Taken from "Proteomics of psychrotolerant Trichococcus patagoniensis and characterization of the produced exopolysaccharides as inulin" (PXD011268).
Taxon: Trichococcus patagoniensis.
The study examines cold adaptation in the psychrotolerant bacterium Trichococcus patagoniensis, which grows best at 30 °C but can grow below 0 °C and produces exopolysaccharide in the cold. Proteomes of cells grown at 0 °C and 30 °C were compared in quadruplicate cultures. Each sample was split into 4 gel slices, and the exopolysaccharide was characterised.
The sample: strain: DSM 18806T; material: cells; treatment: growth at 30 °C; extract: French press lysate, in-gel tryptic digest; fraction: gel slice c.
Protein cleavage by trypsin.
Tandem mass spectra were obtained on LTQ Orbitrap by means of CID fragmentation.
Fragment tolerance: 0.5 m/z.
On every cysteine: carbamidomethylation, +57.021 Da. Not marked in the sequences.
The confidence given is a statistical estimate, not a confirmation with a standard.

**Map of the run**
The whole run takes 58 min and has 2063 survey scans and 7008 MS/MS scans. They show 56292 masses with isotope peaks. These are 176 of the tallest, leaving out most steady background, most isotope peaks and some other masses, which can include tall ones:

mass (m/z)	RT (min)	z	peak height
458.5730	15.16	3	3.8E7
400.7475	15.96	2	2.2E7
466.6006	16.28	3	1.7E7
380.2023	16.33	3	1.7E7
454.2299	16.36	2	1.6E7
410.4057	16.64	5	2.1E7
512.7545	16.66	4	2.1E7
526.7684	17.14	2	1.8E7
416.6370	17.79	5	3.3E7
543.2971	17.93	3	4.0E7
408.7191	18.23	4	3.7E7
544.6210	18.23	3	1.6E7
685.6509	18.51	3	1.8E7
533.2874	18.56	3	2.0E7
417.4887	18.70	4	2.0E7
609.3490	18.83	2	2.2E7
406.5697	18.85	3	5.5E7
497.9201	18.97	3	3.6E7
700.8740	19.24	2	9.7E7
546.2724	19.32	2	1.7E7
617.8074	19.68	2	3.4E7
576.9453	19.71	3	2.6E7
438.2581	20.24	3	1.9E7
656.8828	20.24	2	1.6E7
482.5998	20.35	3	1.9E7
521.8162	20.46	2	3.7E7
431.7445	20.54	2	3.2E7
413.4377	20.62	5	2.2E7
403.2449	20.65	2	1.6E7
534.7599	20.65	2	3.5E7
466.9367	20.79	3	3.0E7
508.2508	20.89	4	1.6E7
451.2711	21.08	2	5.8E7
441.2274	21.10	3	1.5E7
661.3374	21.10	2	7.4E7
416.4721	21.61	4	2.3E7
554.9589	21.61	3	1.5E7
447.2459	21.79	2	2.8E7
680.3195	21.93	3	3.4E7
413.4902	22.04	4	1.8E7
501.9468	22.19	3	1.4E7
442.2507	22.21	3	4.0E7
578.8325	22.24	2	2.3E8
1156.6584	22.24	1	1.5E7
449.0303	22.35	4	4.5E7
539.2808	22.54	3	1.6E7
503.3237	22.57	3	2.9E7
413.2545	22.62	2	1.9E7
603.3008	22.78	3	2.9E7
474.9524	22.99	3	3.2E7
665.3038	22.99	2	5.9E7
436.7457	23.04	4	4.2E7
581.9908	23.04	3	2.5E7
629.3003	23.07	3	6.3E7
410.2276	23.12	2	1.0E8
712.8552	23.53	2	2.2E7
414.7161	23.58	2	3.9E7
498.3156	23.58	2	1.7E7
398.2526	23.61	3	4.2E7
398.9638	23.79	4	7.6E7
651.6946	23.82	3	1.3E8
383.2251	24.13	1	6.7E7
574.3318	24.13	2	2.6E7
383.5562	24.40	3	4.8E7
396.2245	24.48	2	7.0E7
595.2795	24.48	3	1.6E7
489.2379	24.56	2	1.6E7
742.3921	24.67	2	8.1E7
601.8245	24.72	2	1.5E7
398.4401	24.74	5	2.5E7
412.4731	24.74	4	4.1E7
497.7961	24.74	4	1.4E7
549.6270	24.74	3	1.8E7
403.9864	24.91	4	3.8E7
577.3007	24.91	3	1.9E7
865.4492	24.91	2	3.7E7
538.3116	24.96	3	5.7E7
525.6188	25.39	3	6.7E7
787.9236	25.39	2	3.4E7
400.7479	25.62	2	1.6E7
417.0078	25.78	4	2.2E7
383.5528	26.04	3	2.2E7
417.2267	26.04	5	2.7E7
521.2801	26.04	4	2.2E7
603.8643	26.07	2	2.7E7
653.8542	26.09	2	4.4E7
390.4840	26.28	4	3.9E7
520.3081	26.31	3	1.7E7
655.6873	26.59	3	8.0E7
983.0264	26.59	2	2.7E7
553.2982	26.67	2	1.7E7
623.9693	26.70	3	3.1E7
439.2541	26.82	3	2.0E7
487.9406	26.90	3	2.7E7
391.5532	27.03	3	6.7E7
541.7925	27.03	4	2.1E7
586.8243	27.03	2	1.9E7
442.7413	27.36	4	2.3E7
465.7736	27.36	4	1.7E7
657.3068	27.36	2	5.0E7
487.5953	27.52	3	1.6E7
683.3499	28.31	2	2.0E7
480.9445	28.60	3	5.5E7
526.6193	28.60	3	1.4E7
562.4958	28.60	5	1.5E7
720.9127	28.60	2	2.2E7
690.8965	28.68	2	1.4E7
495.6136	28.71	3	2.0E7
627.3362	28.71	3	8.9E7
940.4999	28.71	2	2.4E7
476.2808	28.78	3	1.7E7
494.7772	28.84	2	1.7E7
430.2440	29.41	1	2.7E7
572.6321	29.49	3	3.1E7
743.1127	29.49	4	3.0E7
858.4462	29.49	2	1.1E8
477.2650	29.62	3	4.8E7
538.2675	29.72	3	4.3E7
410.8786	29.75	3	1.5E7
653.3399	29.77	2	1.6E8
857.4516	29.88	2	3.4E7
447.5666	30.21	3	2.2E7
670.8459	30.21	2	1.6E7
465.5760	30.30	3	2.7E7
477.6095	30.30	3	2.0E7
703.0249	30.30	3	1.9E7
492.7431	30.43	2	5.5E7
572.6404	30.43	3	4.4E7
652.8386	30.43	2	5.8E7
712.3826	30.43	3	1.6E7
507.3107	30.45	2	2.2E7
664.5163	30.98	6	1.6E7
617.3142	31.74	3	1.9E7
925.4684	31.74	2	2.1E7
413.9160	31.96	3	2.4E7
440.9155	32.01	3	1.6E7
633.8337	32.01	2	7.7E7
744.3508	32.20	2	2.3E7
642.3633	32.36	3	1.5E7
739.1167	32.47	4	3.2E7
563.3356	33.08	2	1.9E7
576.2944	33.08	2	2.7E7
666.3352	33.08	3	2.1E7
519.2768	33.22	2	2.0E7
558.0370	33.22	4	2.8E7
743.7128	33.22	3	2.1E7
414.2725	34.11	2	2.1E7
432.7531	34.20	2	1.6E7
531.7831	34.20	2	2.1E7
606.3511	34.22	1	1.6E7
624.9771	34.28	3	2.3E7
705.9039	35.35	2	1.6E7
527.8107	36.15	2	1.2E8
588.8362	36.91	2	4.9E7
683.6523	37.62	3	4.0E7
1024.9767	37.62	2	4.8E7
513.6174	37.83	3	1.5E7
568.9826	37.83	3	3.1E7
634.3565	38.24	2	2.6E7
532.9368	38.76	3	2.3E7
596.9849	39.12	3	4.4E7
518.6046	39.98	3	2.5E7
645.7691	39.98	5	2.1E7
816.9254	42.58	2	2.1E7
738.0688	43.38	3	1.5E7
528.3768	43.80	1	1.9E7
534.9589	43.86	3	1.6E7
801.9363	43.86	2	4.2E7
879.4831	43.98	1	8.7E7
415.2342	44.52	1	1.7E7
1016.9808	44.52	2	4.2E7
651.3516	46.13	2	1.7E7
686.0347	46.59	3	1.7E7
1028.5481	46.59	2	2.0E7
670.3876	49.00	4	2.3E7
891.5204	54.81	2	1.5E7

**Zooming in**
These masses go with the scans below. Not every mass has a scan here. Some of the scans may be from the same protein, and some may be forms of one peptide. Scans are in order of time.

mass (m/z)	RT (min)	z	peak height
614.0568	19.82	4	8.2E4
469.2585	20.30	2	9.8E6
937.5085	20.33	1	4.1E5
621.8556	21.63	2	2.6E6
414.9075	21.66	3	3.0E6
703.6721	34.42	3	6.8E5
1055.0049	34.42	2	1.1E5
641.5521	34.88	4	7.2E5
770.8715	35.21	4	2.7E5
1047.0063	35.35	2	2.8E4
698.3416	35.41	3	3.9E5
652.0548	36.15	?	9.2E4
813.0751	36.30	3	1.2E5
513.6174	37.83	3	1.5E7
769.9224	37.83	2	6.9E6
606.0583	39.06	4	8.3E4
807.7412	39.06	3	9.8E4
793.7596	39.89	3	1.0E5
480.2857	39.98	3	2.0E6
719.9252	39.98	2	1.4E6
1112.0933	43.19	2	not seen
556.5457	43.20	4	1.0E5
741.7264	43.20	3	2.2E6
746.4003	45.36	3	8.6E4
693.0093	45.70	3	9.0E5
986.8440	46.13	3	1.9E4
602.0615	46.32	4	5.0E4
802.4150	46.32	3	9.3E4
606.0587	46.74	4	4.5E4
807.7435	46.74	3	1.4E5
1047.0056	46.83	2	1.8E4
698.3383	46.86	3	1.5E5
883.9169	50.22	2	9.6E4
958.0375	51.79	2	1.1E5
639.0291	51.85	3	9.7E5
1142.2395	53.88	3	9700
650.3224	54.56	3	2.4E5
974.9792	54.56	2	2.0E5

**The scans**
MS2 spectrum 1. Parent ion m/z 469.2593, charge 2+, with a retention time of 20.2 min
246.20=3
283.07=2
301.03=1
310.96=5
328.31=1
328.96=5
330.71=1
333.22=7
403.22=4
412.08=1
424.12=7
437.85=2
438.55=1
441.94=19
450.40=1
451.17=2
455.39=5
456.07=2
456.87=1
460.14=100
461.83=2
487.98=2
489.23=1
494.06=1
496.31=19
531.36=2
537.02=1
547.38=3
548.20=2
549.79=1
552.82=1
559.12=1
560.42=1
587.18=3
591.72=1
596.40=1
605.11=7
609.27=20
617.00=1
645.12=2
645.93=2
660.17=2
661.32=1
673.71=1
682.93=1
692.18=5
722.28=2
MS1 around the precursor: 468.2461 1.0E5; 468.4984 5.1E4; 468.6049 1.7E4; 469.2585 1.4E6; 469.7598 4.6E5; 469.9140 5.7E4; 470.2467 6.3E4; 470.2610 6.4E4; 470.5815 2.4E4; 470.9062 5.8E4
Peak annotations:
| m/z | ion |
|---|---|
| 246.20 | y(2) +AR |
| 333.22 | y(3) +S |
| 496.31 | y(4) +Y |
| 609.27 | y(5) +L |
| 722.28 | y(6) +I |
| 328.96 | b(4) |
| 441.94 | b(5) +L |
| 605.11 | b(6) +Y |
| 692.18 | b(7) +S |
| 310.96 | b(4)-H2O |
| 424.12 | b(5)-H2O |
| 587.18 | b(6)-H2O |
| 460.14 | precursor-H2O²⁺ |
Proposed peptide: GGTILYSAR (confidence 0.99)
Source protein: ATP-dependent 6-phosphofructokinase (pfkA, A0A2T5ILH8)

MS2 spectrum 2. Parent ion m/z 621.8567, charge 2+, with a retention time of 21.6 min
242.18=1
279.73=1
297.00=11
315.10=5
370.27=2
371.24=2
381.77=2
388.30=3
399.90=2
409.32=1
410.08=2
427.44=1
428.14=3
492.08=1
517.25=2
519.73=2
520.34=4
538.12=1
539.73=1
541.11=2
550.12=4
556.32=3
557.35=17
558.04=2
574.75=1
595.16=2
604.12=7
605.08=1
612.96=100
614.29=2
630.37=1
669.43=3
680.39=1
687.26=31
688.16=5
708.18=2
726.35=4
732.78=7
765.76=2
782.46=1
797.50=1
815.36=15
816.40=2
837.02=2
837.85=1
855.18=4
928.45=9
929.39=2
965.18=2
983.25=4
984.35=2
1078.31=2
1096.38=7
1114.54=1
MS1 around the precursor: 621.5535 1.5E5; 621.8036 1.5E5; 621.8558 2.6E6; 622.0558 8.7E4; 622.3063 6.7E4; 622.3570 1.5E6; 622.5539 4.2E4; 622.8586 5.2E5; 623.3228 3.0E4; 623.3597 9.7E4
Peak annotations:
| m/z | ion |
|---|---|
| 388.30 | y(3) +QLK |
| 517.25 | y(4) +E |
| 687.26 | y(6) +GI |
| 815.36 | y(7) +K |
| 928.45 | y(8) +L |
| 557.35 | y(10)²⁺ +GQ |
| 315.10 | b(3) +EGQ |
| 428.14 | b(4) +L |
| 556.32 | b(5) +K |
| 726.35 | b(7) +GI |
| 855.18 | b(8) +E |
| 983.25 | b(9) +Q |
| 1096.38 | b(10) +L |
| 669.43 | y(6)-H2O |
| 297.00 | b(3)-H2O |
| 410.08 | b(4)-H2O |
| 595.16 | b(6)-H2O |
| 708.18 | b(7)-H2O |
| 612.96 | precursor-H2O²⁺ |
| 688.16 | y(6) iso1 |
| 816.40 | y(7) iso1 |
| 929.39 | y(8) iso1 |
| 984.35 | b(9) iso1 |
Proposed peptide: EGQLKGIEQLK (confidence 0.99)
Source protein: ATP-dependent 6-phosphofructokinase (pfkA, A0A2T5ILH8)

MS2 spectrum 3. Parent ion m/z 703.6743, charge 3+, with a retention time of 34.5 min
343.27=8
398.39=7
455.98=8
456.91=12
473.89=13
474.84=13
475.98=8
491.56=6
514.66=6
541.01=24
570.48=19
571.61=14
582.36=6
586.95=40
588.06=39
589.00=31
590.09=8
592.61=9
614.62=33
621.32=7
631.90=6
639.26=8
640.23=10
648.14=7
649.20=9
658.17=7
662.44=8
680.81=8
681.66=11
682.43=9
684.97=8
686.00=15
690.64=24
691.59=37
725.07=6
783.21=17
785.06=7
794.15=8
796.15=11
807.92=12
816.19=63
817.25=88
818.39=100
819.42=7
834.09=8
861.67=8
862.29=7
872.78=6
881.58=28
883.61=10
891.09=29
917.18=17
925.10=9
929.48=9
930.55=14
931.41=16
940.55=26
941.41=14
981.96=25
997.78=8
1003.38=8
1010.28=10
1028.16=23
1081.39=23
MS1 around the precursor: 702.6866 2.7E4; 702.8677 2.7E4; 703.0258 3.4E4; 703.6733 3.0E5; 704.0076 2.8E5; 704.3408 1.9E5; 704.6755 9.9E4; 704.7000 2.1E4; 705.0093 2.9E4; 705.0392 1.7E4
Peak annotations:
| m/z | ion |
|---|---|
| 794.15 | y(7) |
| 1028.16 | y(9) +M[+15.9949]S |
| 514.66 | y(9)²⁺ |
| 592.61 | y(11)²⁺ +GV |
| 725.07 | b(6) |
| 796.15 | b(7) +A |
| 491.56 | b(9)²⁺ +EG |
| 1081.39 | b(10) +V |
| 541.01 | b(10)²⁺ |
| 614.62 | b(11)²⁺ +M[+15.9949] |
| 658.17 | b(12)²⁺ +S |
| 917.18 | b(17)²⁺ |
| 981.96 | b(18)²⁺ +E |
| 648.14 | y(12)-H2O²⁺ |
| 872.78 | b(16)-H2O²⁺ |
Proposed peptide: HTIIM[+15.9949]LAEGVM[+15.9949]SGNEFAEK (confidence 0.99)
Source protein: ATP-dependent 6-phosphofructokinase (pfkA, A0A2T5ILH8)

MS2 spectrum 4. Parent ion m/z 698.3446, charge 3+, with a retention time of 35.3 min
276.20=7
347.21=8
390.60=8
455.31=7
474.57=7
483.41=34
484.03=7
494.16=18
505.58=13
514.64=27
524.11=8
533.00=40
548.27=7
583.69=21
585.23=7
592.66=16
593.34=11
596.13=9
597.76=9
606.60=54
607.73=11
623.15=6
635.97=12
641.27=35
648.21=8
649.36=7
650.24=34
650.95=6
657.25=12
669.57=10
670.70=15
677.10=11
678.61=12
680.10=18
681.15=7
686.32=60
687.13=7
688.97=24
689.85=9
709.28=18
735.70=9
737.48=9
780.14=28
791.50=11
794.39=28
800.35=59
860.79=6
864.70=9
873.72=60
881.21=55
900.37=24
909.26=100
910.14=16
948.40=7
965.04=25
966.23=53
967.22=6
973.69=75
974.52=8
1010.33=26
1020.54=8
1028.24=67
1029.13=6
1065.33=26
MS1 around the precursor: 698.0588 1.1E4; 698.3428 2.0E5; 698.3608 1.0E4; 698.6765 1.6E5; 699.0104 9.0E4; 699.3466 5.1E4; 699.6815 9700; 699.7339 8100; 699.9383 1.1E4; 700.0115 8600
Against scan 3, the neutral mass is about 15.99 Da lighter. Recurring here: scan 3's y(7), y(9), y(9)²⁺ and y(11)²⁺. Shifted by that mass, divided by the ion's charge: that scan's b(6) to 709.28, b(7) to 780.14, b(9)²⁺ to 483.41, b(10) to 1065.33, b(10)²⁺ to 533.00.
Peak annotations:
| m/z | ion |
|---|---|
| 276.20 | y(2) +EK |
| 347.21 | y(3) +A |
| 494.16 | y(4) +F |
| 623.15 | y(5) +E |
| 794.39 | y(7) +GN |
| 881.21 | y(8) +S |
| 1028.24 | y(9) +M[+15.9949] |
| 514.64 | y(9)²⁺ |
| 592.66 | y(11)²⁺ +GV |
| 657.25 | y(12)²⁺ +E |
| 596.13 | b(5) |
| 709.28 | b(6) +L |
| 780.14 | b(7) +A |
| 390.60 | b(7)²⁺ |
| 455.31 | b(8)²⁺ +E |
| 966.23 | b(9) +G |
| 483.41 | b(9)²⁺ |
| 1065.33 | b(10) +V |
| 533.00 | b(10)²⁺ |
| 606.60 | b(11)²⁺ +M[+15.9949] |
| 650.24 | b(12)²⁺ +S |
| 678.61 | b(13)²⁺ +G |
| 735.70 | b(14)²⁺ +N |
| 800.35 | b(15)²⁺ +E |
| 873.72 | b(16)²⁺ +F |
| 973.69 | b(18)²⁺ +AE |
| 583.69 | y(11)-H2O²⁺ |
| 648.21 | y(12)-H2O²⁺ |
| 948.40 | b(9)-H2O |
| 474.57 | b(9)-H2O²⁺ |
| 524.11 | b(10)-H2O²⁺ |
| 597.76 | b(11)-H2O²⁺ |
| 641.27 | b(12)-H2O²⁺ |
| 864.70 | b(16)-H2O²⁺ |
| 900.37 | b(17)-H2O²⁺ |
| 909.26 | b(8) or b(17)²⁺ |
| 967.22 | b(9) iso1 |
| 1029.13 | y(9) iso1 |
Proposed peptide: HTIIMLAEGVM[+15.9949]SGNEFAEK (confidence 0.99)
Source protein: ATP-dependent 6-phosphofructokinase (pfkA, A0A2T5ILH8)

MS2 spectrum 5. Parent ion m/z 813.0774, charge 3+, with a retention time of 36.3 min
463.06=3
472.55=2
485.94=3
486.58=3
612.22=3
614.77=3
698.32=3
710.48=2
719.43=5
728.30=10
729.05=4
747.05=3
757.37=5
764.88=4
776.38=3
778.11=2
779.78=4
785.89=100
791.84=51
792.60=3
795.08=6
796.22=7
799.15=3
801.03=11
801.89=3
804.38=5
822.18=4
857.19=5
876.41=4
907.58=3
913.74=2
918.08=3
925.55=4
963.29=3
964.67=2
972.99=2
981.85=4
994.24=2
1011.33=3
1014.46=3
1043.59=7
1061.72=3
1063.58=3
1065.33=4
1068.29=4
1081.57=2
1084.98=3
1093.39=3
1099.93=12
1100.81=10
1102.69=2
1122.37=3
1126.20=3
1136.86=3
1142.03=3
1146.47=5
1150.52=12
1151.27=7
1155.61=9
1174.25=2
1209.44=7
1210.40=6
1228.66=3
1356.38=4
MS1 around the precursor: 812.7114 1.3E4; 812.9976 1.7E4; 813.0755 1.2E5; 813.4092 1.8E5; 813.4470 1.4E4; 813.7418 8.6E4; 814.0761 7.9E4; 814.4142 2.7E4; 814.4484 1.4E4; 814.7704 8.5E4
Against scan 3, the neutral mass is about 328.21 Da heavier. Recurring here: scan 3's b(7), b(11)²⁺ and b(18)²⁺. Moved by the same mass: that scan's y(7) to 1122.37 (y(10) here), y(9) to 1356.38 (y(12) here).
Peak annotations:
| m/z | ion |
|---|---|
| 822.18 | y(7) |
| 1065.33 | y(9) +NE |
| 1122.37 | y(10) +G |
| 1209.44 | y(11) +S |
| 1356.38 | y(12) +M[+15.9949] |
| 728.30 | y(13)²⁺ +V |
| 1043.59 | y(19)²⁺ |
| 1099.93 | y(20)²⁺ +I |
| 1150.52 | y(21)²⁺ +T |
| 612.22 | b(5) |
| 796.22 | b(7) +LA |
| 614.77 | b(11)²⁺ |
| 981.85 | b(18)²⁺ |
Proposed peptide: HTIIM[+15.9949]LAEGVM[+15.9949]SGNEFAEKLSK (confidence 0.99)
Source protein: ATP-dependent 6-phosphofructokinase (pfkA, A0A2T5ILH8)

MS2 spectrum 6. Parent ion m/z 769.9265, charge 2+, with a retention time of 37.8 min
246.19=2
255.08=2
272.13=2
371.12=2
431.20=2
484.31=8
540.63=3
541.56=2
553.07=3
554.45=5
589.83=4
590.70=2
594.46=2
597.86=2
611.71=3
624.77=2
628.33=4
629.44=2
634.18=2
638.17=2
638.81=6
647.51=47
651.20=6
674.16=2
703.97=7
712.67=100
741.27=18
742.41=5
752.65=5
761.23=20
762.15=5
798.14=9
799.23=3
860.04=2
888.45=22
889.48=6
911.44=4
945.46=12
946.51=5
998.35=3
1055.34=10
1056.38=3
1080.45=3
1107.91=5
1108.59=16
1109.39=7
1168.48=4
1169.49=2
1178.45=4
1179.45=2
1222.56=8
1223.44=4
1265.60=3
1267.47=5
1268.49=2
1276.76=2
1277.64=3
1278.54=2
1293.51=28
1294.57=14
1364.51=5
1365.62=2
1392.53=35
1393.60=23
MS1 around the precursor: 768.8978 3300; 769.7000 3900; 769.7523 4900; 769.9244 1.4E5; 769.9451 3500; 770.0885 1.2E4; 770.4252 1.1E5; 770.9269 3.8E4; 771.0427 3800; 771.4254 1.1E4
Peak annotations:
| m/z | ion |
|---|---|
| 246.19 | y(2) +VK |
| 431.20 | y(4) +NA |
| 651.20 | y(6) +GY |
| 798.14 | y(7) +F |
| 911.44 | y(8) +I |
| 998.35 | y(9) +S |
| 1055.34 | y(10) +G |
| 1168.48 | y(11) +L |
| 1267.47 | y(12) +V |
| 712.67 | y(13)²⁺ +R |
| 272.13 | b(2) +DR |
| 371.12 | b(3) +V |
| 484.31 | b(4) +L |
| 628.33 | b(6) +GS |
| 741.27 | b(7) +I |
| 888.45 | b(8) +F |
| 945.46 | b(9) +G |
| 1108.59 | b(10) +Y |
| 1222.56 | b(11) +N |
| 1293.51 | b(12) +A |
| 647.51 | b(12)²⁺ |
| 1392.53 | b(13) +V |
| 255.08 | b(2)-NH3 |
| 1080.45 | a(10) |
| 1265.60 | a(12) |
| 742.41 | b(7) iso1 |
| 799.23 | y(7) iso1 |
| 889.48 | b(8) iso1 |
| 946.51 | b(9) iso1 |
| 1056.38 | y(10) iso1 |
| 1109.39 | b(10) iso1 |
| 1169.49 | y(11) iso1 |
| 1223.44 | b(11) iso1 |
| 1268.49 | y(12) iso1 |
| 1294.57 | b(12) iso1 |
| 1393.60 | b(13) iso1 |
Proposed peptide: DRVLGSIFGYNAVK (confidence 0.99)
Source protein: ATP-dependent 6-phosphofructokinase (pfkA, A0A2T5ILH8)

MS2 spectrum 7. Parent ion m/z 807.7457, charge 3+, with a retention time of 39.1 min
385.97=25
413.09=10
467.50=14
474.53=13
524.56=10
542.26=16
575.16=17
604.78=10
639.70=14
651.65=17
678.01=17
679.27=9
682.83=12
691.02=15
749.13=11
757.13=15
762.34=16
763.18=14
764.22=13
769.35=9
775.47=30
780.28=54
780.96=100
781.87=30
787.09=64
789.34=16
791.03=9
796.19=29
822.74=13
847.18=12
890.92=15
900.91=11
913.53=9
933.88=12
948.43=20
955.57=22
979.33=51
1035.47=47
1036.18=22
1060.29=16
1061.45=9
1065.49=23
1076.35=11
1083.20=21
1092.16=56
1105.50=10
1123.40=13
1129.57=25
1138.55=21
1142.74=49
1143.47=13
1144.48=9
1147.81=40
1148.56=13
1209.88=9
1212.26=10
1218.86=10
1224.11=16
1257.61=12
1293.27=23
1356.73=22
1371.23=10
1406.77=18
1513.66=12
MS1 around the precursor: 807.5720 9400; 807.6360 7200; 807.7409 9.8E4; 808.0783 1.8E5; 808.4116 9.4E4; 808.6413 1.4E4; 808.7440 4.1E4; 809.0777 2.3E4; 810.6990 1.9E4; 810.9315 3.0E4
Relative to scan 5, the neutral mass is about 16.00 Da lighter. Moved by the same mass, divided by the ion's charge: that scan's b(7) to 780.28, y(19)²⁺ to 1035.47, y(20)²⁺ to 1092.16, y(21)²⁺ to 1142.74.
Peak annotations:
| m/z | ion |
|---|---|
| 757.13 | y(14)²⁺ |
| 913.53 | y(17)²⁺ +LAE |
| 979.33 | y(18)²⁺ +M |
| 1035.47 | y(19)²⁺ +I |
| 1092.16 | y(20)²⁺ +I |
| 1142.74 | y(21)²⁺ +T |
| 780.28 | b(7) |
| 1105.50 | y(10)-NH3 |
| 948.43 | b(9)-H2O |
| 679.27 | y(12)²⁺ or b(13)²⁺ |
| 762.34 | b(7)-H2O or y(21)³⁺ |
| 1065.49 | y(9) or b(10) |
| 1356.73 | y(12) or b(13) |
Proposed peptide: HTIIMLAEGVM[+15.9949]SGNEFAEKLSK (confidence 0.99)
Source protein: ATP-dependent 6-phosphofructokinase (pfkA, A0A2T5ILH8)

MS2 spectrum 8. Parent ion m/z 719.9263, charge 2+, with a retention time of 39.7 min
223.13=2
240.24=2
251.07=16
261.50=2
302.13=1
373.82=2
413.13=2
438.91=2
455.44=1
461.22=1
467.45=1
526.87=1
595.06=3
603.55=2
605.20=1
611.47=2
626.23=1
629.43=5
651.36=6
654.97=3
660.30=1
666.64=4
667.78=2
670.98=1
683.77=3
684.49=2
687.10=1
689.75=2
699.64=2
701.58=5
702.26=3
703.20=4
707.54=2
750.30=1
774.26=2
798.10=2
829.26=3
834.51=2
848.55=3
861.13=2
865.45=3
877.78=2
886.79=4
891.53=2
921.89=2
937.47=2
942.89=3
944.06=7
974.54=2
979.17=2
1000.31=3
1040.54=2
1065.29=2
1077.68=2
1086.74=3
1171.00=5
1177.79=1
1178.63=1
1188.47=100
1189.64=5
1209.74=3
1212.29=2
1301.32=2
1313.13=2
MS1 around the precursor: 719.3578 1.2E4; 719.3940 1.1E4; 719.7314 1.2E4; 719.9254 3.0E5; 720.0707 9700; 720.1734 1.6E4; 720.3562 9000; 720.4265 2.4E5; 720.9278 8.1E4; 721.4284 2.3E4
Peak annotations:
| m/z | ion |
|---|---|
| 865.45 | y(7) |
| 1188.47 | y(10) +PLL |
| 651.36 | y(11)²⁺ +L |
| 251.07 | b(2) +HL |
| 223.13 | a(2) |
| 1189.64 | y(10) iso1 |
Proposed peptide: HLPLLSLYQINK (confidence 0.99)
Source protein: ATP-dependent 6-phosphofructokinase (pfkA, A0A2T5ILH8)

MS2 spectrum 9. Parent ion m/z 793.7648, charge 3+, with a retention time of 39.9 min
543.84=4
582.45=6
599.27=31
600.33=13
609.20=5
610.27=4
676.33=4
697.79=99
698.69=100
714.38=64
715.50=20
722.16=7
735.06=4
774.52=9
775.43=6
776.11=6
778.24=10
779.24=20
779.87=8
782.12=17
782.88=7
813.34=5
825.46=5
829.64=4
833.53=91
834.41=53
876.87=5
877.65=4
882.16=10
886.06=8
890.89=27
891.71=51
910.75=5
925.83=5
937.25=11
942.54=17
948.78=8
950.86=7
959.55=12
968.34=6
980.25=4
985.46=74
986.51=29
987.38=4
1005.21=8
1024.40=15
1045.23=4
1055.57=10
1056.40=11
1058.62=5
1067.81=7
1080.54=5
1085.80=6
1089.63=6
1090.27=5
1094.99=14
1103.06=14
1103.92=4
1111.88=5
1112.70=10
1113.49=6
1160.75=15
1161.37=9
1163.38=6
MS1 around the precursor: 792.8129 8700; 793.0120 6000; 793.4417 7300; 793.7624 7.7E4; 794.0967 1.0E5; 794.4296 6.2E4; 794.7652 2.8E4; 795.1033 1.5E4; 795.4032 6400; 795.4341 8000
Peak annotations:
| m/z | ion |
|---|---|
| 609.20 | y(5) |
| 937.25 | y(9) |
| 697.79 | y(13)²⁺ |
| 833.53 | y(16)²⁺ +VGD |
| 890.89 | y(17)²⁺ +D |
| 948.78 | y(18)²⁺ +D |
| 1005.21 | y(19)²⁺ +I |
| 1055.57 | y(20)²⁺ +T |
| 599.27 | b(5) |
| 714.38 | b(6) +D |
| 813.34 | b(7) +V |
| 985.46 | b(9) +GD |
| 779.24 | b(15)²⁺ |
| 886.06 | b(17)²⁺ +TI |
| 942.54 | b(18)²⁺ +L |
| 1024.40 | b(19)²⁺ +Y |
| 882.16 | y(17)-H2O²⁺ |
| 1103.06 | b(21)²⁺ or y(21)-H2O²⁺ |
| 715.50 | b(6) iso1 |
| 986.51 | b(9) iso1 |
Proposed peptide: RLTIDDVGDTISRGGTILYSAR (confidence 0.99)
Source protein: ATP-dependent 6-phosphofructokinase (pfkA, A0A2T5ILH8)

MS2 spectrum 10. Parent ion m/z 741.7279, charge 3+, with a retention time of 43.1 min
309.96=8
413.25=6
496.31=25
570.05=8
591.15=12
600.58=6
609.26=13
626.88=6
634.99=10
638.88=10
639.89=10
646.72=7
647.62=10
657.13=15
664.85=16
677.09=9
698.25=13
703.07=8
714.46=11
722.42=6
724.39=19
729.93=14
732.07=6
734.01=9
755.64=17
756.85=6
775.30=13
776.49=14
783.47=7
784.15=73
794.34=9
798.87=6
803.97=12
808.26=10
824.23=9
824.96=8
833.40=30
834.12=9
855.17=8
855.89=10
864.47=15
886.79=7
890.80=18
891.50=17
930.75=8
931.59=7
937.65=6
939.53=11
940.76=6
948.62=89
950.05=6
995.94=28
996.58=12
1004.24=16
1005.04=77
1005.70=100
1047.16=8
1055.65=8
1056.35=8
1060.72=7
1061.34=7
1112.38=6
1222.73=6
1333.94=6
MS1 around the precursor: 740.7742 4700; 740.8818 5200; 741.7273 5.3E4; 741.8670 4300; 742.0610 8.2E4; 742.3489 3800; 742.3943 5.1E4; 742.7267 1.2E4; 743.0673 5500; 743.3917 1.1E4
Against scan 9, the neutral mass is about 156.11 Da lighter. Recurring here: scan 9's y(5), y(16)²⁺, y(17)²⁺, y(18)²⁺, y(19)²⁺ and y(20)²⁺. Moved by the same mass, divided by the ion's charge: that scan's b(17)²⁺ to 808.26 (b(16)²⁺ here), b(18)²⁺ to 864.47 (b(17)²⁺ here).
Peak annotations:
| m/z | ion |
|---|---|
| 496.31 | y(4) |
| 609.26 | y(5) +L |
| 722.42 | y(6) +I |
| 591.15 | y(11)²⁺ |
| 647.62 | y(12)²⁺ +I |
| 755.64 | y(14)²⁺ +DT |
| 784.15 | y(15)²⁺ +G |
| 833.40 | y(16)²⁺ +V |
| 890.80 | y(17)²⁺ +D |
| 948.62 | y(18)²⁺ +D |
| 1005.04 | y(19)²⁺ +I |
| 1055.65 | y(20)²⁺ +T |
| 714.46 | b(7) |
| 808.26 | b(16)²⁺ |
| 864.47 | b(17)²⁺ +L |
| 939.53 | y(18)-H2O²⁺ |
| 634.99 | b(12)-H2O²⁺ |
| 798.87 | b(16)-H2O²⁺ |
| 698.25 | y(13)²⁺ or y(20)-H2O³⁺ |
Proposed peptide: LTIDDVGDTISRGGTILYSAR (confidence 0.99)
Source protein: ATP-dependent 6-phosphofructokinase (pfkA, A0A2T5ILH8)

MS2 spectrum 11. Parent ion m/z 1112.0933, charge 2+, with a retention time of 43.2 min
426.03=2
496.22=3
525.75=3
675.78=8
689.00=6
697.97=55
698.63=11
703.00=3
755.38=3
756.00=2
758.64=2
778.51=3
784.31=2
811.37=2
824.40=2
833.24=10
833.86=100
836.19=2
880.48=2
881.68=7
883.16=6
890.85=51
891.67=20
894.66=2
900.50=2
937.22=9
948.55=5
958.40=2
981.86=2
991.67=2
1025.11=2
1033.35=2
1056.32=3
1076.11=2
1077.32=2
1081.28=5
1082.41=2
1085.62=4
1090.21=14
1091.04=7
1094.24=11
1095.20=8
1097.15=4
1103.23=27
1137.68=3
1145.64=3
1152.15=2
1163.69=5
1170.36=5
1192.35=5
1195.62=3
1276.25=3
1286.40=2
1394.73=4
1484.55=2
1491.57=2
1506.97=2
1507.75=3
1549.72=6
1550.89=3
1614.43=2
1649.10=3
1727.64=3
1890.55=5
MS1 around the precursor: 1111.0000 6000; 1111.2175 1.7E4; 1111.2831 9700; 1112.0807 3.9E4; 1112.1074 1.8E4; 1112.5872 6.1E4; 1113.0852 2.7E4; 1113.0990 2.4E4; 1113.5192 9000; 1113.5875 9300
The same neutral mass as scan 10, at another charge and at about the same time. Shared peaks include scan 10's y(4), y(14)²⁺, y(16)²⁺, y(17)²⁺ and y(18)²⁺.
Peak annotations:
| m/z | ion |
|---|---|
| 496.22 | y(4) |
| 880.48 | y(8) |
| 1394.73 | y(13) |
| 697.97 | y(13)²⁺ |
| 755.38 | y(14)²⁺ +D |
| 833.86 | y(16)²⁺ +VG |
| 890.85 | y(17)²⁺ +D |
| 948.55 | y(18)²⁺ +D |
| 1163.69 | y(11)-NH3 |
| 1549.72 | y(15)-NH3 |
| 811.37 | b(8)-H2O |
| 937.22 | y(9) or b(18)-H2O²⁺ |
| 1103.23 | precursor-H2O²⁺ |
| 1550.89 | y(15)-NH3 iso1 |
Proposed peptide: LTIDDVGDTISRGGTILYSAR (confidence 0.99)
Source protein: ATP-dependent 6-phosphofructokinase (pfkA, A0A2T5ILH8)

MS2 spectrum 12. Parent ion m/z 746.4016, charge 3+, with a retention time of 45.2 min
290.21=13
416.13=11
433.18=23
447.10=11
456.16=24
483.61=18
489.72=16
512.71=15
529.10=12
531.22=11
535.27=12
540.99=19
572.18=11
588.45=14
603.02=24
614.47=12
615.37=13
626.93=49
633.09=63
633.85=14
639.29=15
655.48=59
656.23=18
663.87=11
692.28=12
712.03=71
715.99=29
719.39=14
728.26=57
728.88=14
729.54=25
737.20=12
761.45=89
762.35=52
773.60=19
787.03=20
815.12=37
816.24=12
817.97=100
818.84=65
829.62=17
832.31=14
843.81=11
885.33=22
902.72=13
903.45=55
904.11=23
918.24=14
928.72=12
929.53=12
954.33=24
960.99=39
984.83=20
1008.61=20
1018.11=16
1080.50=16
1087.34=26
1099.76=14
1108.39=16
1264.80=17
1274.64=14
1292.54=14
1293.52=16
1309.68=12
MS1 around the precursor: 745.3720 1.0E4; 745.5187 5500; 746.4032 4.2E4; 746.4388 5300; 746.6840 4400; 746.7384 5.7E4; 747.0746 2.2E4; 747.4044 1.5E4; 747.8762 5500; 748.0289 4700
Peak annotations:
| m/z | ion |
|---|---|
| 1080.50 | y(11) |
| 626.93 | y(13)²⁺ +GD |
| 655.48 | y(14)²⁺ +G |
| 712.03 | y(15)²⁺ +I |
| 761.45 | y(16)²⁺ +V |
| 817.97 | y(17)²⁺ +I |
| 902.72 | y(19)²⁺ +GL |
| 960.99 | y(20)²⁺ +D |
| 603.02 | b(6) |
| 715.99 | b(7) +I |
| 815.12 | b(8) +V |
| 903.45 | b(19)²⁺ |
| 918.24 | y(9)-H2O |
| 816.24 | b(8) iso1 |
Proposed peptide: FGIDGLIVIGGDGSYRGGAALTK (confidence 0.99)
Source protein: ATP-dependent 6-phosphofructokinase (pfkA, A0A2T5ILH8)

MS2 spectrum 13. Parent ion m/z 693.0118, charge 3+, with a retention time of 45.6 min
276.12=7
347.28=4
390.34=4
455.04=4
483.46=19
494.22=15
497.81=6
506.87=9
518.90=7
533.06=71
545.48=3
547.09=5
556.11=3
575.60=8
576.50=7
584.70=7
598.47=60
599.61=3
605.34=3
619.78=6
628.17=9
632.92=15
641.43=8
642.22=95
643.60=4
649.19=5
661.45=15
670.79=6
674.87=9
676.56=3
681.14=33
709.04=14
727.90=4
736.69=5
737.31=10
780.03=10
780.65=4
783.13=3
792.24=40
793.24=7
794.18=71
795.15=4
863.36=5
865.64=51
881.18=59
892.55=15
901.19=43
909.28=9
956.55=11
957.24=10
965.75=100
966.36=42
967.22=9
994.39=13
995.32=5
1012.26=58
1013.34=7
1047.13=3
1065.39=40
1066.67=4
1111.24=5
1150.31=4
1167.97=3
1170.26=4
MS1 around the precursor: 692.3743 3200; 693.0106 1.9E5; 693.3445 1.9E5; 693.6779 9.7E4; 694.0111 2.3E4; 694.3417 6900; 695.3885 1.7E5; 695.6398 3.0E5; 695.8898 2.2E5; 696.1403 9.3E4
Against scan 4, the neutral mass is about 16.00 Da lighter. The peaks in common include that scan's b(9), b(9)²⁺, b(10), b(10)²⁺, y(2), y(4), y(7) and y(8). Moved by the same mass, divided by the ion's charge: scan 4's b(11)²⁺ to 598.47, b(12)²⁺ to 642.22, b(13)²⁺ to 670.79, b(14)²⁺ to 727.90, b(15)²⁺ to 792.24.
Peak annotations:
| m/z | ion |
|---|---|
| 276.12 | y(2) +EK |
| 494.22 | y(4) +FA |
| 737.31 | y(6) +NE |
| 794.18 | y(7) +G |
| 881.18 | y(8) +S |
| 1012.26 | y(9) +M |
| 506.87 | y(9)²⁺ |
| 1111.24 | y(10) +V |
| 556.11 | y(10)²⁺ |
| 584.70 | y(11)²⁺ +G |
| 649.19 | y(12)²⁺ +E |
| 709.04 | b(6) |
| 780.03 | b(7) +A |
| 909.28 | b(8) +E |
| 455.04 | b(8)²⁺ |
| 966.36 | b(9) +G |
| 483.46 | b(9)²⁺ |
| 1065.39 | b(10) +V |
| 533.06 | b(10)²⁺ |
| 598.47 | b(11)²⁺ +M |
| 642.22 | b(12)²⁺ +S |
| 670.79 | b(13)²⁺ +G |
| 727.90 | b(14)²⁺ +N |
| 792.24 | b(15)²⁺ +E |
| 865.64 | b(16)²⁺ +F |
| 901.19 | b(17)²⁺ +A |
| 965.75 | b(18)²⁺ +E |
| 575.60 | y(11)-H2O²⁺ |
| 892.55 | b(17)-H2O²⁺ |
| 957.24 | b(18)-NH3²⁺ or b(18)-H2O²⁺ |
| 795.15 | y(7) iso1 |
| 967.22 | b(9) iso1 |
| 1013.34 | y(9) iso1 |
Proposed peptide: HTIIMLAEGVMSGNEFAEK (confidence 0.99)
Source protein: ATP-dependent 6-phosphofructokinase (pfkA, A0A2T5ILH8)

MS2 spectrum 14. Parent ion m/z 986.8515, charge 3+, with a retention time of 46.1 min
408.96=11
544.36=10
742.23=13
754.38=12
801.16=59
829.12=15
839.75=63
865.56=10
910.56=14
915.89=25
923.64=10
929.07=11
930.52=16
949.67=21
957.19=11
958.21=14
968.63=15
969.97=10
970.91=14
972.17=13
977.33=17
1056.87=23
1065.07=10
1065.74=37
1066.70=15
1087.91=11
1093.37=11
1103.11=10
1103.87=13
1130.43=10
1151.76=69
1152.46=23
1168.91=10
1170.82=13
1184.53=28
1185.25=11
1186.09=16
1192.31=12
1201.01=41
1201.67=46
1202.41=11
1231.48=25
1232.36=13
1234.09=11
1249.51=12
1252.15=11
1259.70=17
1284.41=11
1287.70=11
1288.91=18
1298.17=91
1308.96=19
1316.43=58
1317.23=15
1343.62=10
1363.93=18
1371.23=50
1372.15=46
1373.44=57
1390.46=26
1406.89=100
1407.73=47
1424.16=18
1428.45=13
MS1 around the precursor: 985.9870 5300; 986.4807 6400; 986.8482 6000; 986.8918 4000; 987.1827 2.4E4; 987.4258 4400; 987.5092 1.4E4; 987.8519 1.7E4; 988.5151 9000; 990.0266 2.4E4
Relative to scan 11, the neutral mass is about 735.36 Da heavier. Shifted by that mass, divided by the ion's charge: scan 11's y(4) to 1231.48 (y(10) here), y(13)²⁺ to 1065.74 (y(19)²⁺ here), y(18)²⁺ to 1316.43 (y(24)²⁺ here).
Peak annotations:
| m/z | ion |
|---|---|
| 754.38 | y(6) |
| 910.56 | y(7) +R |
| 1231.48 | y(10) +YSA |
| 1065.74 | y(19)²⁺ |
| 1151.76 | y(21)²⁺ +GD |
| 1201.01 | y(22)²⁺ +V |
| 801.16 | y(22)³⁺ |
| 839.75 | y(23)³⁺ +D |
| 1316.43 | y(24)²⁺ +D |
| 930.52 | b(9) |
| 1130.43 | b(11) +IS |
| 1343.62 | b(13) +RG |
| 1103.11 | b(21)²⁺ |
| 1184.53 | b(22)²⁺ +Y |
| 1371.23 | b(25)²⁺ +PEF |
| 1406.89 | b(26)²⁺ +A |
| 1232.36 | y(10) iso1 |
Proposed peptide: LTIDDVGDTISRGGTILYSARYPEFAK (confidence 0.99)
Source protein: ATP-dependent 6-phosphofructokinase (pfkA, A0A2T5ILH8)

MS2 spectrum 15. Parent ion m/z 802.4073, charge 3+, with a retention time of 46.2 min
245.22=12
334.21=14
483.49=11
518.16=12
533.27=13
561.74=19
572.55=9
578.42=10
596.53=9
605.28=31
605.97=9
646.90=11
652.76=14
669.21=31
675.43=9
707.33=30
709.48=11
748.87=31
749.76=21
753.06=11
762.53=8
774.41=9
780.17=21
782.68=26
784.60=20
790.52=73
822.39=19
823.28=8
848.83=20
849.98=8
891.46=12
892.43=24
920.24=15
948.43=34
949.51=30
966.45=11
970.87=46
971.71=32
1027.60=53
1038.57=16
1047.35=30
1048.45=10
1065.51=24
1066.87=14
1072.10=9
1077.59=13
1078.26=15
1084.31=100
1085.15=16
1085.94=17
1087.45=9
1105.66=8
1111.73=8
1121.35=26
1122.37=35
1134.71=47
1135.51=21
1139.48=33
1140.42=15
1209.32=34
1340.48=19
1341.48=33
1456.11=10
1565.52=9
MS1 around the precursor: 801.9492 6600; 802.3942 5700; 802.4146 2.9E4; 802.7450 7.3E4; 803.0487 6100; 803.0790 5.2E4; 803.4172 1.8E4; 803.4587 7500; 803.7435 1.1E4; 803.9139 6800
Against scan 7, the neutral mass is about 16.02 Da lighter. The peaks in common include that scan's b(7). Shifted by that mass, divided by the ion's charge: scan 7's y(14)²⁺ to 748.87, y(18)²⁺ to 970.87, y(19)²⁺ to 1027.60, y(20)²⁺ to 1084.31, y(21)²⁺ to 1134.71.
Peak annotations:
| m/z | ion |
|---|---|
| 675.43 | y(6) |
| 822.39 | y(7) +F |
| 1122.37 | y(10) +GNE |
| 561.74 | y(10)²⁺ |
| 1209.32 | y(11) +S |
| 605.28 | y(11)²⁺ |
| 748.87 | y(14)²⁺ +GVM |
| 848.83 | y(16)²⁺ +AE |
| 970.87 | y(18)²⁺ +ML |
| 1027.60 | y(19)²⁺ +I |
| 1084.31 | y(20)²⁺ +I |
| 1134.71 | y(21)²⁺ +T |
| 780.17 | b(7) |
| 483.49 | b(9)²⁺ +EG |
| 762.53 | b(7)-H2O |
| 1565.52 | b(15)-H2O |
| 892.43 | b(17)-H2O²⁺ |
| 1077.59 | b(20)-H2O²⁺ |
| 533.27 | b(10)²⁺ or y(9)²⁺ |
| 966.45 | b(9) or b(18)²⁺ |
| 1047.35 | b(10)-H2O or y(9)-H2O |
| 1065.51 | y(9) or b(10) |
| 1340.48 | y(12) or b(13) |
| 823.28 | y(7) iso1 |
Proposed peptide: HTIIMLAEGVMSGNEFAEKLSK (confidence 0.90)
Source protein: ATP-dependent 6-phosphofructokinase (pfkA, A0A2T5ILH8)

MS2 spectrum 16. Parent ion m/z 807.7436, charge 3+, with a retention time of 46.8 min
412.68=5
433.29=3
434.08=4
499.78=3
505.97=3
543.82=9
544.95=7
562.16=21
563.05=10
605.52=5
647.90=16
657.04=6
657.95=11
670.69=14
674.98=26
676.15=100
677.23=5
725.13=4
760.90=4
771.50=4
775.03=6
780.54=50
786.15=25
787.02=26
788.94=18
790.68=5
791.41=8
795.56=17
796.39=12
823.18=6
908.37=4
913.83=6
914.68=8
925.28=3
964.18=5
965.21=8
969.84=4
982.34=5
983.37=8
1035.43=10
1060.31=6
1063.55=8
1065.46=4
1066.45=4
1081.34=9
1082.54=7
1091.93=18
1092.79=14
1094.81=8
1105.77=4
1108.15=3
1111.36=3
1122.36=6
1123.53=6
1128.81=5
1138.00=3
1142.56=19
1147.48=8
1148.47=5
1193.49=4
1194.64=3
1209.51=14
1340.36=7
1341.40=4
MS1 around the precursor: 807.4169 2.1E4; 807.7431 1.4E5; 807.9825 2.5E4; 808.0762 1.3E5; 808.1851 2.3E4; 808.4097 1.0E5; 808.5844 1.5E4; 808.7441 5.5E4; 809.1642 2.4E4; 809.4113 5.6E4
The same precursor as scan 7, but 8 min later. A modification may sit on another residue here, which would move the fragments between the two sites. Recurring here: scan 7's y(19)²⁺, y(20)²⁺ and y(21)²⁺.
Peak annotations:
| m/z | ion |
|---|---|
| 1065.46 | y(9) |
| 1122.36 | y(10) +G |
| 1209.51 | y(11) +S |
| 670.69 | y(12)²⁺ +M |
| 1035.43 | y(19)²⁺ |
| 1091.93 | y(20)²⁺ +I |
| 1142.56 | y(21)²⁺ +T |
| 725.13 | b(6) |
| 925.28 | b(8) +AE |
| 982.34 | b(9) +G |
| 1081.34 | b(10) +V |
| 1138.00 | b(21)²⁺ |
| 791.41 | b(15)-H2O²⁺ |
Proposed peptide: HTIIM[+15.9949]LAEGVMSGNEFAEKLSK (confidence 0.99)
Source protein: ATP-dependent 6-phosphofructokinase (pfkA, A0A2T5ILH8)

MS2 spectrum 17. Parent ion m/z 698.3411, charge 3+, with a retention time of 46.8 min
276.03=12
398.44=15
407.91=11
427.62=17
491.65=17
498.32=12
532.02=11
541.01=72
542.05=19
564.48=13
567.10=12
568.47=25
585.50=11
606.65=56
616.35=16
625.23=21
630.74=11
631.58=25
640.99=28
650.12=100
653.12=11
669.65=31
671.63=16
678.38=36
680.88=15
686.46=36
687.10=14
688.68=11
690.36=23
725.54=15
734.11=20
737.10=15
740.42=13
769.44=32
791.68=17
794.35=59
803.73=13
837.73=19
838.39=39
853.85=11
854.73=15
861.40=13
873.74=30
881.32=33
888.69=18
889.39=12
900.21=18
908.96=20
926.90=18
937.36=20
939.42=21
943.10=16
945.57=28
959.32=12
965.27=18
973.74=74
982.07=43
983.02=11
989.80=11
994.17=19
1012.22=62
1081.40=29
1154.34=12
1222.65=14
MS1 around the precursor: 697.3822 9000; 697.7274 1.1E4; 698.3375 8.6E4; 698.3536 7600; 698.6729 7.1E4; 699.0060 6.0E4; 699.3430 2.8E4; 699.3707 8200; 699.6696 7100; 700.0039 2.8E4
Same precursor as scan 4, but 12 min later. A modification may sit on another residue here, which would move the fragments between the two sites. Recurring here: that scan's b(11)²⁺, b(12)²⁺, b(16)²⁺, b(18)²⁺, y(2), y(7) and y(8).
Peak annotations:
| m/z | ion |
|---|---|
| 276.03 | y(2) +EK |
| 737.10 | y(6) |
| 794.35 | y(7) +G |
| 881.32 | y(8) +S |
| 1012.22 | y(9) +M |
| 491.65 | b(9)²⁺ |
| 1081.40 | b(10) +V |
| 541.01 | b(10)²⁺ |
| 606.65 | b(11)²⁺ +M |
| 650.12 | b(12)²⁺ +S |
| 873.74 | b(16)²⁺ |
| 973.74 | b(18)²⁺ +AE |
| 669.65 | b(13)-H2O²⁺ |
Proposed peptide: HTIIM[+15.9949]LAEGVMSGNEFAEK (confidence 0.99)
Source protein: ATP-dependent 6-phosphofructokinase (pfkA, A0A2T5ILH8)

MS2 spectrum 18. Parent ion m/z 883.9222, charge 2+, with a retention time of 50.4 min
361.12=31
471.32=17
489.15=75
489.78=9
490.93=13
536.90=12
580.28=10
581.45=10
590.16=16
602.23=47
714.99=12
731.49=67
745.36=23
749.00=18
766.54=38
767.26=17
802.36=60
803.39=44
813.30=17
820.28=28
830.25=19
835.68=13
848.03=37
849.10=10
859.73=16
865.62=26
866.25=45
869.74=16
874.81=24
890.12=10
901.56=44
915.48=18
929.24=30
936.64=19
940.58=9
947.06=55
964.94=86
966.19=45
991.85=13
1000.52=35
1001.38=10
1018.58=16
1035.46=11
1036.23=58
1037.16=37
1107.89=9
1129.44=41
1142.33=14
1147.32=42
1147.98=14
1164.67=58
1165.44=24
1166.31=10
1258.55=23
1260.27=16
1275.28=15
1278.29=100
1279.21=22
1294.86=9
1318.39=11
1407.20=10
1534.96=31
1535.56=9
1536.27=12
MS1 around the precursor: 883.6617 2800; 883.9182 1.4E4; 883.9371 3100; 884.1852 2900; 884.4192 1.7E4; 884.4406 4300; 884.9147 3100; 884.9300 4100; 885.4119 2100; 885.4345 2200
Peak annotations:
| m/z | ion |
|---|---|
| 361.12 | y(3) +EGR |
| 489.15 | y(4) +Q |
| 602.23 | y(5) +I |
| 731.49 | y(6) +E |
| 802.36 | y(7) +A |
| 901.56 | y(8) +V |
| 1000.52 | y(9) +V |
| 1129.44 | y(10) +E |
| 1258.55 | y(11) +E |
| 767.26 | b(6) |
| 866.25 | b(7) +V |
| 1036.23 | b(9) +VA |
| 1278.29 | b(11) +EI |
| 1535.56 | b(13) +QE |
| 490.93 | b(4)-H2O |
| 749.00 | b(6)-H2O |
| 1147.32 | b(10)-H2O |
| 874.81 | precursor-H2O²⁺ |
| 1001.38 | y(9) iso1 |
| 1037.16 | b(9) iso1 |
| 1279.21 | b(11) iso1 |
Proposed peptide: EFTMEEVVAEIQEGR (confidence 0.99)
Source protein: ATP-dependent 6-phosphofructokinase (pfkA, A0A2T5ILH8)

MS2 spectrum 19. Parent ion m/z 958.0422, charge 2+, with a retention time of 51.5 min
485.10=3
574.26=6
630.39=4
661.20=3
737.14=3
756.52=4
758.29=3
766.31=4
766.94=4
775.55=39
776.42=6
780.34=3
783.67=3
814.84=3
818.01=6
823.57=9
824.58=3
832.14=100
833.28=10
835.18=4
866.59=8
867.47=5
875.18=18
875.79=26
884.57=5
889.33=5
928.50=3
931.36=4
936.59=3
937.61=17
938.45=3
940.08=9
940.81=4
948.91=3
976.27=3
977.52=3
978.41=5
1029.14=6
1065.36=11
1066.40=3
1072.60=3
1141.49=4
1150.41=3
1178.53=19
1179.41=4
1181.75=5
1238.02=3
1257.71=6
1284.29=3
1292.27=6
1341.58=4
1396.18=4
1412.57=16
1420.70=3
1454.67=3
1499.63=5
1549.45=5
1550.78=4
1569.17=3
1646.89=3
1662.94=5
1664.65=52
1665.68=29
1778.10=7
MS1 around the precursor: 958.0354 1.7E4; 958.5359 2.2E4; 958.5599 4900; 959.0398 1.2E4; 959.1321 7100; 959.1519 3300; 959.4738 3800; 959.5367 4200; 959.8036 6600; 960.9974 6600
Peak annotations:
| m/z | ion |
|---|---|
| 737.14 | y(6) |
| 978.41 | y(8) +QI |
| 1141.49 | y(9) +Y |
| 1341.58 | y(11) +SL |
| 1454.67 | y(12) +L |
| 1664.65 | y(14) +PL |
| 574.26 | b(5) |
| 661.20 | b(6) +S |
| 937.61 | b(8) +LY |
| 1065.36 | b(9) +Q |
| 1178.53 | b(10) +I |
| 1420.70 | b(12) +NK |
| 1662.94 | b(14) +EI |
| 832.14 | b(14)²⁺ |
| 875.79 | b(15)²⁺ +S |
| 1550.78 | y(13)-NH3 |
| 1646.89 | y(14)-H2O |
| 756.52 | b(7)-H2O |
| 775.55 | b(13)²⁺ or y(13)-H2O²⁺ |
| 948.91 | precursor-H2O²⁺ |
| 938.45 | b(8) iso1 |
| 1066.40 | b(9) iso1 |
| 1179.41 | b(10) iso1 |
| 1665.68 | y(14) iso1 |
Proposed peptide: HLPLLSLYQINKEISF (confidence 0.99)
Source protein: ATP-dependent 6-phosphofructokinase (pfkA, A0A2T5ILH8)

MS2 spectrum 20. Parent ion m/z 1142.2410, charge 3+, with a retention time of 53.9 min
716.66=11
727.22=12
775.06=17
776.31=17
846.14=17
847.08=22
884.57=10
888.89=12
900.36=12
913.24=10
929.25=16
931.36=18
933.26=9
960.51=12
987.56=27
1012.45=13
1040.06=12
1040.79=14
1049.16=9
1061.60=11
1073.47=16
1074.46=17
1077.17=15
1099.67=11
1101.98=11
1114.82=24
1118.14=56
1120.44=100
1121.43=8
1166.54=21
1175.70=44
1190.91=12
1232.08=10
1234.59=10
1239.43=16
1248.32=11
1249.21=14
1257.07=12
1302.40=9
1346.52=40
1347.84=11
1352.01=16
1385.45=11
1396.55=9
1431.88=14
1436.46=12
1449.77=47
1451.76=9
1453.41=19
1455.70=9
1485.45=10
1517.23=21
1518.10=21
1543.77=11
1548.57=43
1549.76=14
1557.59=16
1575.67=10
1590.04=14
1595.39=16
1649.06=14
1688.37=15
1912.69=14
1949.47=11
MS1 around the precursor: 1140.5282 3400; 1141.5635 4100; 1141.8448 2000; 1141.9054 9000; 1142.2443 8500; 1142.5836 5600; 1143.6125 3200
Peak annotations:
| m/z | ion |
|---|---|
| 960.51 | y(8) |
| 1073.47 | y(9) +I |
| 1302.40 | y(11) +ND |
| 1449.77 | y(12) +F |
| 1548.57 | y(13) +V |
| 775.06 | y(13)²⁺ |
| 1517.23 | y(28)²⁺ |
| 931.36 | b(9) |
| 1346.52 | b(13) |
| 987.56 | b(19)²⁺ |
| 1118.14 | b(21)²⁺ +FN |
| 1175.70 | b(22)²⁺ +D |
| 1232.08 | b(23)²⁺ +I |
| 1396.55 | b(26)²⁺ +IDT |
| 1453.41 | b(27)²⁺ +L |
| 888.89 | y(15)²⁺ or b(17)²⁺ |
| 1166.54 | y(21)²⁺ or b(22)-H2O²⁺ |
| 1549.76 | y(13) iso1 |
Proposed peptide: M[+15.9949]LEEGKGGICVGVKGDEVVFNDIIDTLENQK at M+2 (confidence 0.99)
Source protein: ATP-dependent 6-phosphofructokinase (pfkA, A0A2T5ILH8)

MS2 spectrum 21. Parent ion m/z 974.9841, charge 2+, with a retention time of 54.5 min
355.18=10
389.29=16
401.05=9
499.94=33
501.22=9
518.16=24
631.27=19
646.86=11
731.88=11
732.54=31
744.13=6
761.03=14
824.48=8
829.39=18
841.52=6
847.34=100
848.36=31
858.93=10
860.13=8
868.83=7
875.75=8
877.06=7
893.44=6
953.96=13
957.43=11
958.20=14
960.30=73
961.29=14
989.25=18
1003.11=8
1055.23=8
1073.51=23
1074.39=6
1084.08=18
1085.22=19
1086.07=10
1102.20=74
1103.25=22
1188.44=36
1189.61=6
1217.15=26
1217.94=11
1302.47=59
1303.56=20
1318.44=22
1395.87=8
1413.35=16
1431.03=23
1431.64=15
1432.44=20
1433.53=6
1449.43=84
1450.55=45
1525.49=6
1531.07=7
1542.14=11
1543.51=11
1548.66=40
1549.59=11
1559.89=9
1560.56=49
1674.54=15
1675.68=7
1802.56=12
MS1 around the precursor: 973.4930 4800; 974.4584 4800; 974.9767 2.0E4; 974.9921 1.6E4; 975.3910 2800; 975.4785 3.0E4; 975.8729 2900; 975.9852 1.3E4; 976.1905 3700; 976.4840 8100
Peak annotations:
| m/z | ion |
|---|---|
| 389.29 | y(3) +NQK |
| 518.16 | y(4) +E |
| 631.27 | y(5) +L |
| 732.54 | y(6) +T |
| 847.34 | y(7) +D |
| 960.30 | y(8) +I |
| 1073.51 | y(9) +I |
| 1188.44 | y(10) +D |
| 1302.47 | y(11) +N |
| 1449.43 | y(12) +F |
| 1548.66 | y(13) +V |
| 824.48 | y(14)²⁺ +V |
| 401.05 | b(4) |
| 499.94 | b(5) +V |
| 761.03 | b(7) +FN |
| 989.25 | b(9) +DI |
| 1102.20 | b(10) +I |
| 1217.15 | b(11) +D |
| 1318.44 | b(12) +T |
| 1560.56 | b(14) +LE |
| 1674.54 | b(15) +N |
| 1802.56 | b(16) +Q |
| 1432.44 | y(12)-NH3 |
| 744.13 | b(7)-NH3 |
| 1085.22 | b(10)-NH3 |
| 1543.51 | b(14)-NH3 |
| 1431.64 | b(13) or y(12)-H2O |
| 848.36 | y(7) iso1 |
| 961.29 | y(8) iso1 |
| 1086.07 | b(10)-NH3 iso1 |
| 1103.25 | b(10) iso1 |
| 1189.61 | y(10) iso1 |
| 1303.56 | y(11) iso1 |
| 1433.53 | y(12)-NH3 iso1 |
| 1450.55 | y(12) iso1 |
| 1549.59 | y(13) iso1 |
| 1675.68 | b(15) iso1 |
Proposed peptide: GDEVVFNDIIDTLENQK (confidence 0.99)
Source protein: ATP-dependent 6-phosphofructokinase (pfkA, A0A2T5ILH8)

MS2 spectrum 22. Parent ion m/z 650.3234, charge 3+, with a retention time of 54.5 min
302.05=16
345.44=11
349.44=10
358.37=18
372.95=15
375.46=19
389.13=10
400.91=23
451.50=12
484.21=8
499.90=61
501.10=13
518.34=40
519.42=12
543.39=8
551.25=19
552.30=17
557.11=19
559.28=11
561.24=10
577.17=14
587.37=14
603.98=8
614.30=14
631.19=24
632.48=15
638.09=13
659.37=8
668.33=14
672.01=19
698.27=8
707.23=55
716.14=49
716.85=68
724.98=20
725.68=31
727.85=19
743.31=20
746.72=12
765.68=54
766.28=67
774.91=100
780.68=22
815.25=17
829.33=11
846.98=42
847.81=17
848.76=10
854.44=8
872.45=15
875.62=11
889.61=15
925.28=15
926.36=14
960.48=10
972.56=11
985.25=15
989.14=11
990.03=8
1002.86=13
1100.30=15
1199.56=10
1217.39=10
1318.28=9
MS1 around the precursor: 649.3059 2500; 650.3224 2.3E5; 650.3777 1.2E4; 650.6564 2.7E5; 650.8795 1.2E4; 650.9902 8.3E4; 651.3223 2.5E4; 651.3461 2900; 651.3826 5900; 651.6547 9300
The same neutral mass as scan 21, at another charge and at about the same time. Shared peaks include that scan's b(9), b(11), b(12), y(3), y(4), y(5), y(7) and y(8).
Peak annotations:
| m/z | ion |
|---|---|
| 389.13 | y(3) +NQK |
| 518.34 | y(4) +E |
| 631.19 | y(5) +L |
| 846.98 | y(7) +DT |
| 960.48 | y(8) +I |
| 725.68 | y(12)²⁺ |
| 774.91 | y(13)²⁺ +V |
| 302.05 | b(3) +GDE |
| 400.91 | b(4) +V |
| 499.90 | b(5) +V |
| 989.14 | b(9) |
| 1217.39 | b(11) +ID |
| 1318.28 | b(12) +T |
| 659.37 | b(12)²⁺ |
| 716.85 | b(13)²⁺ +L |
| 780.68 | b(14)²⁺ +E |
| 707.23 | b(13)-H2O²⁺ |
| 501.10 | b(5) iso1 |
| 519.42 | y(4) iso1 |
| 847.81 | y(7) iso1 |
| 990.03 | b(9) iso1 |
Proposed peptide: GDEVVFNDIIDTLENQK (confidence 0.99)
Source protein: ATP-dependent 6-phosphofructokinase (pfkA, A0A2T5ILH8)

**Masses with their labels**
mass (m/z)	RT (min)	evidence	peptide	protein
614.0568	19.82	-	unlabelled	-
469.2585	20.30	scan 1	GGTILYSAR	pfkA
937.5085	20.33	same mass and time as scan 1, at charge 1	GGTILYSAR	pfkA
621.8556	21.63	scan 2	EGQLKGIEQLK	pfkA
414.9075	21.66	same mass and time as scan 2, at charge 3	EGQLKGIEQLK	pfkA
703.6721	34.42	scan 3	HTIIM[+15.9949]LAEGVM[+15.9949]SGNEFAEK	pfkA
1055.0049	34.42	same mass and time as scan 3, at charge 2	HTIIM[+15.9949]LAEGVM[+15.9949]SGNEFAEK	pfkA
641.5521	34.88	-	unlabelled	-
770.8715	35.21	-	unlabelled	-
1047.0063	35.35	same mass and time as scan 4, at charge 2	HTIIMLAEGVM[+15.9949]SGNEFAEK	pfkA
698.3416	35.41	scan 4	HTIIMLAEGVM[+15.9949]SGNEFAEK	pfkA
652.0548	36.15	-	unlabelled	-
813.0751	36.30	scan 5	HTIIM[+15.9949]LAEGVM[+15.9949]SGNEFAEKLSK	pfkA
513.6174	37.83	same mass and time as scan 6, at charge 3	DRVLGSIFGYNAVK	pfkA
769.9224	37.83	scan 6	DRVLGSIFGYNAVK	pfkA
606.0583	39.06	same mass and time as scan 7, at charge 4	HTIIMLAEGVM[+15.9949]SGNEFAEKLSK	pfkA
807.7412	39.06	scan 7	HTIIMLAEGVM[+15.9949]SGNEFAEKLSK	pfkA
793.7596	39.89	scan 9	RLTIDDVGDTISRGGTILYSAR	pfkA
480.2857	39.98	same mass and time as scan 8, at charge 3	HLPLLSLYQINK	pfkA
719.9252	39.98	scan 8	HLPLLSLYQINK	pfkA
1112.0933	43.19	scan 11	LTIDDVGDTISRGGTILYSAR	pfkA
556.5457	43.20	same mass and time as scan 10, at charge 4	LTIDDVGDTISRGGTILYSAR	pfkA
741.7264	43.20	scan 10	LTIDDVGDTISRGGTILYSAR	pfkA
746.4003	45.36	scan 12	FGIDGLIVIGGDGSYRGGAALTK	pfkA
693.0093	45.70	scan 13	HTIIMLAEGVMSGNEFAEK	pfkA
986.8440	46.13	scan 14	LTIDDVGDTISRGGTILYSARYPEFAK	pfkA
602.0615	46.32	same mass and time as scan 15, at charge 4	HTIIMLAEGVMSGNEFAEKLSK	pfkA
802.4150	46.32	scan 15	HTIIMLAEGVMSGNEFAEKLSK	pfkA
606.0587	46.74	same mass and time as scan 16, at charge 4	HTIIM[+15.9949]LAEGVMSGNEFAEKLSK	pfkA
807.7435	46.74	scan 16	HTIIM[+15.9949]LAEGVMSGNEFAEKLSK	pfkA
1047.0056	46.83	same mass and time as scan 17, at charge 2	HTIIM[+15.9949]LAEGVMSGNEFAEK	pfkA
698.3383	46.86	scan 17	HTIIM[+15.9949]LAEGVMSGNEFAEK	pfkA
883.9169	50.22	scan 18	EFTMEEVVAEIQEGR	pfkA
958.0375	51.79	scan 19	HLPLLSLYQINKEISF	pfkA
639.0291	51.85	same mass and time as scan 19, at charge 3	HLPLLSLYQINKEISF	pfkA
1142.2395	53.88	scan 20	M[+15.9949]LEEGKGGICVGVKGDEVVFNDIIDTLENQK at M+2	pfkA
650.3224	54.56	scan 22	GDEVVFNDIIDTLENQK	pfkA
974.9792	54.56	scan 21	GDEVVFNDIIDTLENQK	pfkA

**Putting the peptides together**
- Scans 1, 2, 3, 4, 5, 6, 7, 8, 9, 10, 11, 12, 13, 14, 15, 16, 17, 18, 19, 20, 21 and 22: 14 peptides of ATP-dependent 6-phosphofructokinase (pfkA, A0A2T5ILH8). These scans cover residues 51-78, 80-90, 92-114, 195-209, 215-236 and 260-320 of its 320 residues.